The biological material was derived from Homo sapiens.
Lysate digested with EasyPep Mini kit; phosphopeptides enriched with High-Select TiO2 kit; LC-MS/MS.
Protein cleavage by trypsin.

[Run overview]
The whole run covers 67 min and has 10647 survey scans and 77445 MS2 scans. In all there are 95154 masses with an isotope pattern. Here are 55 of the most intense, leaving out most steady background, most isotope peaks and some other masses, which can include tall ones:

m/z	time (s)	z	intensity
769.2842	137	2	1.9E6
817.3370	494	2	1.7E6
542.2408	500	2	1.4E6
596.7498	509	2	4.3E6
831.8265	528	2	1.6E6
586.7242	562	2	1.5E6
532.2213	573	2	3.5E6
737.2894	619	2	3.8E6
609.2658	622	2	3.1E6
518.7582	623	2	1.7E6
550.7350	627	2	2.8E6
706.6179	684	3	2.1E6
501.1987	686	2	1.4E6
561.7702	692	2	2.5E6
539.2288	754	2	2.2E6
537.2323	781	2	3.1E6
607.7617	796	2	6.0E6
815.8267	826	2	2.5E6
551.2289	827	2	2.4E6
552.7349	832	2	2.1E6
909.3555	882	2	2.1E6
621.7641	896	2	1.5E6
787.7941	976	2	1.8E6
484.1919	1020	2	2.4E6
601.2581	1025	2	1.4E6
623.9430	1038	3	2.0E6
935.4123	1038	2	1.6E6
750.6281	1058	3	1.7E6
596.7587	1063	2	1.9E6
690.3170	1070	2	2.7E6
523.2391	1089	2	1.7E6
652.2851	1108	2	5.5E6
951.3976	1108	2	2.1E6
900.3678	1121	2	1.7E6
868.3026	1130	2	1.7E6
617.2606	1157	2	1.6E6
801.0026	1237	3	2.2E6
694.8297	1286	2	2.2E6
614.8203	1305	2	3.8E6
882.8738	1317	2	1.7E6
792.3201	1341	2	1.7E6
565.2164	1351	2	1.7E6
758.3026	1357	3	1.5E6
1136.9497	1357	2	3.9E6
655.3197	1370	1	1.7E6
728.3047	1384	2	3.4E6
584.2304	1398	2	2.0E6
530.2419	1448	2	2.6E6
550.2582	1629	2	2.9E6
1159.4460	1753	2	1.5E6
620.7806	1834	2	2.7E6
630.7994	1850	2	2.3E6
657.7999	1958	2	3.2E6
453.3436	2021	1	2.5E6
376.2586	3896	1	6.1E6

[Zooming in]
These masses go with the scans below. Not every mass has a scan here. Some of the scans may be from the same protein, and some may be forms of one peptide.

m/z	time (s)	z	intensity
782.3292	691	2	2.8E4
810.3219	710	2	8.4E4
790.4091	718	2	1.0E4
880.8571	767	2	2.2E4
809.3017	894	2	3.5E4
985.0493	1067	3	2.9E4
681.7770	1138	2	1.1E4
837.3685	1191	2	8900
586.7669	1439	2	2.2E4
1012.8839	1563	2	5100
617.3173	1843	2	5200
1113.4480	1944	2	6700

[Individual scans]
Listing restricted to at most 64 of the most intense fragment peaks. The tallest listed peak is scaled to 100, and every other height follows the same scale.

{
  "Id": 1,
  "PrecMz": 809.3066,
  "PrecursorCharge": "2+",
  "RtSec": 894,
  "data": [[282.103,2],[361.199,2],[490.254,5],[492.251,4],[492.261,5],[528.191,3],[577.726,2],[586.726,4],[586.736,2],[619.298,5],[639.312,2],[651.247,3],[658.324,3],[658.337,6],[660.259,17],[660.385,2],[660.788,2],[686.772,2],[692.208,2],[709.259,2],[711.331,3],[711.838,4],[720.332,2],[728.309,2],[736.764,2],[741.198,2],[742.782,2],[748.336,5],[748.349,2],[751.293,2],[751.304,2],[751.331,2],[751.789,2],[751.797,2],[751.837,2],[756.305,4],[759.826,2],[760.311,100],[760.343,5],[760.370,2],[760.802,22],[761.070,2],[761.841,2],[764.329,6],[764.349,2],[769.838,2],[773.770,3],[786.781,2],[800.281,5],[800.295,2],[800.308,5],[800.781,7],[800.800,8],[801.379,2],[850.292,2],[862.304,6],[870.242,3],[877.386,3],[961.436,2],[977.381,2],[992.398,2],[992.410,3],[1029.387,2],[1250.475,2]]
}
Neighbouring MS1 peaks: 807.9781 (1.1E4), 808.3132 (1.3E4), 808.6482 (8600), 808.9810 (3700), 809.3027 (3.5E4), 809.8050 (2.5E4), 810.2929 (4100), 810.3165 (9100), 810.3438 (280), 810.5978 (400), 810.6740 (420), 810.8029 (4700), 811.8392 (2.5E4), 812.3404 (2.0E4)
Marked peaks:
m/z 492.261: y4
m/z 756.305: y6
m/z 862.304: b8
m/z 658.337: y6-H3PO4
m/z 764.329: b8-H3PO4
m/z 760.311: precursor-H3PO4 2+
m/z 800.308: precursor-H2O 2+
m/z 800.800: precursor-NH3 2+
Possible peptides:
1. SGSYSGRS(ph)PS(ph)PYGR, 30%
2. S(ph)GSYSGRSPS(ph)PYGR, 10%
3. SGS(ph)YSGRSPS(ph)PYGR, 5%
4. SGSYS(ph)GRSPS(ph)PYGR, 5%
5. another sequence or form, 50%
The peaks do not settle the modification site.
From: Cyclin-dependent kinase 12 (CDK12, Q9NYV4), if the peptide is right

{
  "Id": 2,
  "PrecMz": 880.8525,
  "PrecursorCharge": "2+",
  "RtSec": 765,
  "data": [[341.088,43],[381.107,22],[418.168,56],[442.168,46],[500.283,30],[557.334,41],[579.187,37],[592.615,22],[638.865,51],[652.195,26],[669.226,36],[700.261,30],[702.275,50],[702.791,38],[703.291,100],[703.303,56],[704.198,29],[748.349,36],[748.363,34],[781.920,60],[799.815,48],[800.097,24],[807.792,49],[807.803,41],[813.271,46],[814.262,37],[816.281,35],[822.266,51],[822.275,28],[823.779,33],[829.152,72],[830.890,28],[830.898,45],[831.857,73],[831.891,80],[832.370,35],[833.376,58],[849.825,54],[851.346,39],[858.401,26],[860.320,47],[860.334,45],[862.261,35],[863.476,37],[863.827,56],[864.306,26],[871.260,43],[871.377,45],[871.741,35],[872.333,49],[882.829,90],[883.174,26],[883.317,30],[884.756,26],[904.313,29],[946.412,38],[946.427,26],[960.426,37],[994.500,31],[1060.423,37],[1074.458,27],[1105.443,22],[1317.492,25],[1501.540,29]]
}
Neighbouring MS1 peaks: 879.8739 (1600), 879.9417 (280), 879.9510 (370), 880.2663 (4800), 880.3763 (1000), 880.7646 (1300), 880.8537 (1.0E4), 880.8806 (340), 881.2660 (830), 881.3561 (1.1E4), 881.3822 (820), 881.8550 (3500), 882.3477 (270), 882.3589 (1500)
Marked peaks:
m/z 702.275: y5
m/z 858.401: y6
m/z 1074.458: y8
m/z 702.791: y11 2+
m/z 816.281: b6
m/z 700.261: b10 2+
m/z 807.792: b12 2+
m/z 669.226: b5-H2O
m/z 831.857: precursor-H3PO4 2+
m/z 872.333: precursor-NH3 2+
Possible peptides:
1. LY(ph)NSEESRPY(ph)TNK, 70%
2. LY(ph)NSEES(ph)RPYTNK, 15%
3. LY(ph)NSEESRPYT(ph)NK, 5%
The peaks do not settle the modification site.
From: Cyclin-dependent kinase 12 (CDK12, Q9NYV4)

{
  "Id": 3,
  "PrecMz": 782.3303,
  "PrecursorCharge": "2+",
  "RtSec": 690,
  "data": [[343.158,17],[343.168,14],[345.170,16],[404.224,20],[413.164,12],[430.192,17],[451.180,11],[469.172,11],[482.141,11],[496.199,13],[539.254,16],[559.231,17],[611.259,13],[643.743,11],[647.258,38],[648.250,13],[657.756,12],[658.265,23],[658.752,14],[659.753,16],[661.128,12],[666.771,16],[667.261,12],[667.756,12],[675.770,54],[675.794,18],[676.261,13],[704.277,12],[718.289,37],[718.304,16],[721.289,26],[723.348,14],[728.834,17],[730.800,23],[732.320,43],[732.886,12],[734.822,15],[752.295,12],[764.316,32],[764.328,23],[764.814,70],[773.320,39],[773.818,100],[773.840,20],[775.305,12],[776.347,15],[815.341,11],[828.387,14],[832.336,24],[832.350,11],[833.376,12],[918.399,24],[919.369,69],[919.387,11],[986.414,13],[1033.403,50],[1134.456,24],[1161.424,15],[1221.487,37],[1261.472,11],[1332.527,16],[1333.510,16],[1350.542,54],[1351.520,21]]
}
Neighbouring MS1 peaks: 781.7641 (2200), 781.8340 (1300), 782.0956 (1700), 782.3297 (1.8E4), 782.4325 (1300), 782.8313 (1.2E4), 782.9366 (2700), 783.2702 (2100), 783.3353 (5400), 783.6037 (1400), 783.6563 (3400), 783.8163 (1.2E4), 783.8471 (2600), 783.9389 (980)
Marked peaks:
m/z 404.224: y3
m/z 647.258: y4
m/z 718.289: y5
m/z 832.336: y6
m/z 919.369: y7
m/z 1033.403: y8
m/z 1134.456: y9
m/z 1221.487: y10
m/z 611.259: y10 2+
m/z 1350.542: y11
m/z 675.770: y11 2+
m/z 343.158: b3
m/z 430.192: b4
m/z 732.320: b7
m/z 1261.472: b11
m/z 451.180: y7-H2O 2+
m/z 1332.527: y11-H2O
m/z 1333.510: y11-NH3
m/z 666.771: y11-H2O 2+
m/z 667.261: y11-NH3 2+
m/z 413.164: b4-NH3
m/z 773.320: precursor-H2O 2+
m/z 773.818: precursor-NH3 2+
Possible peptides:
1. NVESTNSNAY(ph)TQR, 99%
From: Leucine zipper protein 1 (LUZP1, Q86V48)

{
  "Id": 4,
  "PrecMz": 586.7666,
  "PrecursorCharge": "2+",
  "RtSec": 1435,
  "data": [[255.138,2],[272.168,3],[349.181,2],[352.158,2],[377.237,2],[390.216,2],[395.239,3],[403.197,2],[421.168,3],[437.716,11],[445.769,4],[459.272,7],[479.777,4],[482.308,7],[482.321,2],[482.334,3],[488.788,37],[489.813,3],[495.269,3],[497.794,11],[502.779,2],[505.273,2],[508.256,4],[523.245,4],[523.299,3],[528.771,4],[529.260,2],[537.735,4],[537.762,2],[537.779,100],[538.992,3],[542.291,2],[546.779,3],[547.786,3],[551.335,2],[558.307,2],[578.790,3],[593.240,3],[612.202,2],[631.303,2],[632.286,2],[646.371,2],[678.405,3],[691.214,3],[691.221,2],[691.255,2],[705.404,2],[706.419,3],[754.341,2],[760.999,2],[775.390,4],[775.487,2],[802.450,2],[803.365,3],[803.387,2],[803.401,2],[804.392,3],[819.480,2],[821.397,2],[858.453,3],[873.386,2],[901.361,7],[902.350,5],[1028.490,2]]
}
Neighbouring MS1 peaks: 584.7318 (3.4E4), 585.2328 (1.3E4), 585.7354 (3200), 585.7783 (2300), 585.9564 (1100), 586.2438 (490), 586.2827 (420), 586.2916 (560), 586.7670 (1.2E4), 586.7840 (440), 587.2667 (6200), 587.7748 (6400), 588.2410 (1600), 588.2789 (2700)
Marked peaks:
m/z 272.168: y2
m/z 482.308: y4
m/z 691.221: b5
m/z 901.361: b7
m/z 551.335: y5-H3PO4
m/z 631.303: y5-H2O
m/z 632.286: y5-NH3
m/z 437.716: y7-H3PO4 2+
m/z 593.240: b5-H3PO4
m/z 803.387: b7-H3PO4
m/z 537.779: precursor-H3PO4 2+
Possible peptides:
1. SLS(ph)RS(ph)PLPR, 90%
2. S(ph)LSRS(ph)PLPR, 10%
The peaks do not settle the modification site.
From: a variant or close relative of Cyclin-dependent kinase 12 (CDK12, Q9NYV4)

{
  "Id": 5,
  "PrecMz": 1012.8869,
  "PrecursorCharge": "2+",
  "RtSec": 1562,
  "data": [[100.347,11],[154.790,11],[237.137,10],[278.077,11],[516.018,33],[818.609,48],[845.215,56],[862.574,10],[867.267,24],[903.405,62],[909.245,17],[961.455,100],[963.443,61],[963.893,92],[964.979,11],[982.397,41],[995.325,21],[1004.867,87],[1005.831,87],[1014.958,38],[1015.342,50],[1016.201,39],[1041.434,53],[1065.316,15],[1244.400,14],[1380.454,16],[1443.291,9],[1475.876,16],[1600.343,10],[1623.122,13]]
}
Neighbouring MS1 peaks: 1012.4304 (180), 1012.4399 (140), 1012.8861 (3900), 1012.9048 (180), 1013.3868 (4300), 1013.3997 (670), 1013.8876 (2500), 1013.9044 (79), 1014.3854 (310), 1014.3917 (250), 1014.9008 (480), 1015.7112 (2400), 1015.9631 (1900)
Marked peaks: no assignments
Possible peptides: no confident match

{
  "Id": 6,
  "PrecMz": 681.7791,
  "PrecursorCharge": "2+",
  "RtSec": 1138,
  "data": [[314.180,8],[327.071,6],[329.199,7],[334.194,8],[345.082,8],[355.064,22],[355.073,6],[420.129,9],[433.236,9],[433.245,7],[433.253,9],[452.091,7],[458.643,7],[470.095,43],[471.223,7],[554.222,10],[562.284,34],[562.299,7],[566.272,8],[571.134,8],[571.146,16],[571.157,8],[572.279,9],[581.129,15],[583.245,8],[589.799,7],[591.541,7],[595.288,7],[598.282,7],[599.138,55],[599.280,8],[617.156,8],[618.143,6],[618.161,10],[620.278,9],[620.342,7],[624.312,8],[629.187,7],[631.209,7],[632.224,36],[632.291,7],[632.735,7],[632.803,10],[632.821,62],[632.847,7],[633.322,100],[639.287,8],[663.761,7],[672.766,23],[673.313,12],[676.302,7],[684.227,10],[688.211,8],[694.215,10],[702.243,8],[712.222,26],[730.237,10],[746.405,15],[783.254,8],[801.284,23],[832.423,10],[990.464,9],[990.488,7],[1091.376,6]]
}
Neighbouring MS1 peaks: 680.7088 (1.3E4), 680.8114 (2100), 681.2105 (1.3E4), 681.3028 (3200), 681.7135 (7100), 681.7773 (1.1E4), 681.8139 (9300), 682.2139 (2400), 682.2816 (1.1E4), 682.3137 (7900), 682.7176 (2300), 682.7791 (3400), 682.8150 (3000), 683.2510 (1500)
Marked peaks:
m/z 433.245: y4
m/z 562.284: y5
m/z 633.322: y6
m/z 746.405: y7
m/z 990.464: y9
m/z 617.156: b4
m/z 730.237: b5
m/z 801.284: b6
m/z 355.073: b2-H2O
m/z 470.095: b3-H2O
m/z 599.138: b4-H2O
m/z 712.222: b5-H2O
m/z 783.254: b6-H2O
m/z 345.082: a2
m/z 702.243: a5
m/z 672.766: precursor-H2O 2+
Possible peptides:
1. EY(ph)DELAETQGK, 99%
From: Lysine-specific histone demethylase 1A (KDM1A, O60341)

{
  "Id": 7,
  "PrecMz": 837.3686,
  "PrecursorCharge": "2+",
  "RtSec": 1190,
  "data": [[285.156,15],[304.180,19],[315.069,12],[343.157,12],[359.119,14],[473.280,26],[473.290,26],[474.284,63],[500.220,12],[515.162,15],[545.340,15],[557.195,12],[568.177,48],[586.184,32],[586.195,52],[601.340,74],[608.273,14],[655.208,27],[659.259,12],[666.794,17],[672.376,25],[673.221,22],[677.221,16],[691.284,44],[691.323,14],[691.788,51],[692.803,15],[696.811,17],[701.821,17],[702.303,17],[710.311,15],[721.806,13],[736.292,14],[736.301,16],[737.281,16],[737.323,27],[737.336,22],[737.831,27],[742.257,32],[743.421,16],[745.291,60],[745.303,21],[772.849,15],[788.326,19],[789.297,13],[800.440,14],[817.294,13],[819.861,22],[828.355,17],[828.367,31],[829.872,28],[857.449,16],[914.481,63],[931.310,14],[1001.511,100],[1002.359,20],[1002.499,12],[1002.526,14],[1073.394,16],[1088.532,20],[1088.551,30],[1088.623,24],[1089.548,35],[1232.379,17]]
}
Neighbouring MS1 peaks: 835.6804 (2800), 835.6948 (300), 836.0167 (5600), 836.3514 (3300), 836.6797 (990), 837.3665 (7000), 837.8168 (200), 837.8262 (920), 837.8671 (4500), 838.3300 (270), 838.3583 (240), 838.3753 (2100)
Marked peaks:
m/z 473.280: y5
m/z 601.340: y7
m/z 672.376: y8
m/z 743.421: y9
m/z 800.440: y10
m/z 857.449: y11
m/z 914.481: y12
m/z 1001.511: y13
m/z 1088.551: y14
m/z 701.821: y16 2+
m/z 737.323: y17 2+
m/z 772.849: y18 2+
m/z 343.157: b4
m/z 586.195: b5
m/z 673.221: b6
m/z 931.310: b10
m/z 1002.359: b11
m/z 1073.394: b12
m/z 692.803: y16-H2O 2+
m/z 568.177: b5-H2O
m/z 655.208: b6-H2O
m/z 742.257: b7-H2O
m/z 828.367: precursor-H2O 2+
m/z 1089.548: y14 M+1
Possible peptides:
1. EAAAY(ph)SSGGGAAGAGLAGR, 99%
From: Transcription factor GATA-4 (GATA4, P43694)

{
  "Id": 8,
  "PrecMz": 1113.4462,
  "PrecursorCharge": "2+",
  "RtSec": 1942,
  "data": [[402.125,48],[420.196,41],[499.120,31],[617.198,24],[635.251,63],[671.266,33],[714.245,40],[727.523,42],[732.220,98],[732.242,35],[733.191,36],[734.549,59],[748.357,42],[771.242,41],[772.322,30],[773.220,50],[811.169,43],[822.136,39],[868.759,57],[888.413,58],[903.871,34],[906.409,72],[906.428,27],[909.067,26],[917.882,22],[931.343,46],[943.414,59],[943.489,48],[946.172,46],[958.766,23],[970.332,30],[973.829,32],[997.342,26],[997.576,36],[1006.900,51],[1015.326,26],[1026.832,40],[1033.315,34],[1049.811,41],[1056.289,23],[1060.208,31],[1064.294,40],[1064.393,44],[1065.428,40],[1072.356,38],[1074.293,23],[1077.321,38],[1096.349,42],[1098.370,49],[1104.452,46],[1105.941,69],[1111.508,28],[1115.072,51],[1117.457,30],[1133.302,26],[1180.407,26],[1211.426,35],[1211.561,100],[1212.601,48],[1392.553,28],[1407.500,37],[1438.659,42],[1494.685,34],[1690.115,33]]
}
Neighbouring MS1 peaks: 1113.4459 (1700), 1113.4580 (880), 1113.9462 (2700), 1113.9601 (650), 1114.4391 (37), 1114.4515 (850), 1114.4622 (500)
Marked peaks:
m/z 635.251: y5
m/z 748.357: y6
m/z 906.409: y8
m/z 1211.561: y11
m/z 1494.685: y14
m/z 617.198: b5
m/z 732.220: b6
m/z 1015.326: b9
m/z 1407.500: b13
m/z 888.413: y8-H2O
m/z 499.120: b4-NH3
m/z 771.242: b7-H2O
m/z 997.342: b9-H2O
m/z 1098.370: b10-H2O
m/z 1104.452: precursor-H2O 2+
Possible peptides:
1. TY(ph)GNTDGPETGFSAIDTDER, 90%
From: Cyclin-dependent kinase 12 (CDK12, Q9NYV4)

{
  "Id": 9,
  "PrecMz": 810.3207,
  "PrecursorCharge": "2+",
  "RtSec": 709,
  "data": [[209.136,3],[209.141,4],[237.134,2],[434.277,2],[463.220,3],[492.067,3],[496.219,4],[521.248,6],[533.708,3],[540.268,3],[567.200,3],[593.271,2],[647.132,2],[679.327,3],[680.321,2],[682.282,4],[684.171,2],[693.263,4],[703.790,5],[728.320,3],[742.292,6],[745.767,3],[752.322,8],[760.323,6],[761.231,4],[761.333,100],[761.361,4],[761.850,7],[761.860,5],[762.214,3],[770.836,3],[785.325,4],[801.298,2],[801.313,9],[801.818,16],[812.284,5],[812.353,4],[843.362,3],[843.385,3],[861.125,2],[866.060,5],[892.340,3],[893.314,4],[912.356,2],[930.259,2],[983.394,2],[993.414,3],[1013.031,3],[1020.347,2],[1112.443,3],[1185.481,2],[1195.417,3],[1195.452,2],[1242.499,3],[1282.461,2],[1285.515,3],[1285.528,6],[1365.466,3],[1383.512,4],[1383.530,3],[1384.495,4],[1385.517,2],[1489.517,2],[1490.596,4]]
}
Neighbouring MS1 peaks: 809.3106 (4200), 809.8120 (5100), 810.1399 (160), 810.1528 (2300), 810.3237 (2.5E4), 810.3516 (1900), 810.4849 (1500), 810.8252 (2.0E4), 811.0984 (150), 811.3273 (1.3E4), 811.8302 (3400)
Marked peaks:
m/z 728.320: y6
m/z 843.362: y7
m/z 1383.512: y12
m/z 237.134: b2
m/z 1195.417: b11
m/z 1282.461: b12
m/z 912.356: y8-H3PO4
m/z 983.394: y9-H3PO4
m/z 1285.528: y12-H3PO4
m/z 521.248: b5-H2O
m/z 593.271: b6-NH3
m/z 679.327: b7-H3PO4
m/z 209.141: a2
m/z 761.333: precursor-H3PO4 2+
m/z 801.313: precursor-H2O 2+
m/z 801.818: precursor-NH3 2+
Possible peptides:
1. HVTSNAS(ph)DSESSYR, 65%
2. HVTSNASDSESS(ph)YR, 10%
3. HVTSNASDS(ph)ESSYR, 10%
4. HVTSNASDSES(ph)SYR, 10%
The peaks do not settle the modification site.
From: Isoform 2 of Disks large homolog 1 (DLG1, Q12959-2) (or a close relative)

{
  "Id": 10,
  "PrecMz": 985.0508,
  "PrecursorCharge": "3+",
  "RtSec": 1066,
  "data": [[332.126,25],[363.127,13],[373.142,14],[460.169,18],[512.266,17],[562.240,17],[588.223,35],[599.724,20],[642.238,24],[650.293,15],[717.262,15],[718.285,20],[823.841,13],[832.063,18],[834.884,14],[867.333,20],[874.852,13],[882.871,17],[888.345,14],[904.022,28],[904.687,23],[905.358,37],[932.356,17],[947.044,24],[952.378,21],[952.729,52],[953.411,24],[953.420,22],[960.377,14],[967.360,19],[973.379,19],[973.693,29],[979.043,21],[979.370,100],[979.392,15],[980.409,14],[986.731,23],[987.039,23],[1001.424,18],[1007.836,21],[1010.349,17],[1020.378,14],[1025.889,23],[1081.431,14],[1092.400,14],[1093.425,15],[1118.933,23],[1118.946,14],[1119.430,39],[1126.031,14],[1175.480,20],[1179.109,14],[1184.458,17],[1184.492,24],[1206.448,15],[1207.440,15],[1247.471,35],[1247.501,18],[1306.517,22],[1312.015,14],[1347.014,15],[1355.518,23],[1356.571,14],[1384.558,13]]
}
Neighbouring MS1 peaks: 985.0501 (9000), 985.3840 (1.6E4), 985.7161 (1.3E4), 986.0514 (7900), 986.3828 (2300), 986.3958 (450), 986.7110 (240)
Marked peaks:
m/z 1010.349: y8
m/z 1118.933: y20 2+
m/z 1247.471: y22 2+
m/z 1312.015: y23 2+
m/z 1355.518: y24 2+
m/z 904.022: y24 3+
m/z 460.169: b4
m/z 588.223: b5
m/z 717.262: b6
m/z 905.358: b8
m/z 1020.378: b9
m/z 1206.448: b11
m/z 1184.492: y11-H3PO4
m/z 882.871: y16-H3PO4 2+
m/z 1306.517: y24-H3PO4 2+
m/z 1347.014: y24-NH3 2+
m/z 952.378: precursor-H3PO4 3+
m/z 979.043: precursor-H2O 3+
m/z 979.370: precursor-NH3 3+
m/z 1119.430: y20 2+ M+1
Possible peptides:
1. DQSEQETSDADQHVTSNASDS(ph)ESSYR, 30%
2. DQSEQETSDADQHVTSNASDSES(ph)SYR, 20%
3. DQSEQETSDADQHVTSNAS(ph)DSESSYR, 15%
4. DQSEQETSDADQHVTSNASDSESS(ph)YR, 15%
5. another sequence or form, 20%
The peaks do not settle the modification site.
From: Isoform 2 of Disks large homolog 1 (DLG1, Q12959-2), if the peptide is right

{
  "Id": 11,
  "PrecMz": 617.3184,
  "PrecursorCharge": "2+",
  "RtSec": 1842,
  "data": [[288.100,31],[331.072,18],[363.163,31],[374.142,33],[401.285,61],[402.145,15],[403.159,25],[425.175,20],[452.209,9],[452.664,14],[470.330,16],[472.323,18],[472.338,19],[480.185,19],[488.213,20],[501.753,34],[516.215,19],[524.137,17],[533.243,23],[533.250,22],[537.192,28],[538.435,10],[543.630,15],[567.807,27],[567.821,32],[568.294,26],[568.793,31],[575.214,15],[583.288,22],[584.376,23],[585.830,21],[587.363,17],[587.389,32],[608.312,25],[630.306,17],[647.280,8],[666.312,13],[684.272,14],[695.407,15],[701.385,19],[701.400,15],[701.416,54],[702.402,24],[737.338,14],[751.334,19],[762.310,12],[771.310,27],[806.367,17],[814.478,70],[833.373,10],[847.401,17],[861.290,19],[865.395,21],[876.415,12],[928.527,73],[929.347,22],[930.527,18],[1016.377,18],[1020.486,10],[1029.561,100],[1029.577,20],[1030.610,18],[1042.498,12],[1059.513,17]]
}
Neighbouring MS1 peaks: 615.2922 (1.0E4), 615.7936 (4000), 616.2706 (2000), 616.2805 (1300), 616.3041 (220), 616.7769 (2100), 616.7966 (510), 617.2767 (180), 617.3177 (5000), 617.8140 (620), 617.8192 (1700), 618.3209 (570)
Marked peaks: no assignments
Possible peptides: none found

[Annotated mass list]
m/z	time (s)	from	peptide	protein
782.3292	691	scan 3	NVESTNSNAY(ph)TQR	LUZP1
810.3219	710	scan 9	HVTSNAS(ph)DSESSYR (site uncertain)	DLG1 (or a close relative)
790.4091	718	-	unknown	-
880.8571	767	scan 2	LY(ph)NSEESRPY(ph)TNK (site uncertain)	CDK12
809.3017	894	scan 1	SGSYSGRS(ph)PS(ph)PYGR (only a guess)	CDK12, if the peptide is right
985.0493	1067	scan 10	DQSEQETSDADQHVTSNASDS(ph)ESSYR (only a guess)	DLG1, if the peptide is right
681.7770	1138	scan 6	EY(ph)DELAETQGK	KDM1A
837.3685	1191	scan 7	EAAAY(ph)SSGGGAAGAGLAGR	GATA4
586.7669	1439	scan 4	SLS(ph)RS(ph)PLPR (site uncertain)	a variant or close relative of CDK12
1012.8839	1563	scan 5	unknown	-
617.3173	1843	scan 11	unknown	-
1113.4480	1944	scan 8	TY(ph)GNTDGPETGFSAIDTDER	CDK12

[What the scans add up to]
- Scans 2, 4 and 8: 3 peptides of Cyclin-dependent kinase 12 (CDK12, Q9NYV4) or of its close relatives. Scan 1 may belong here too.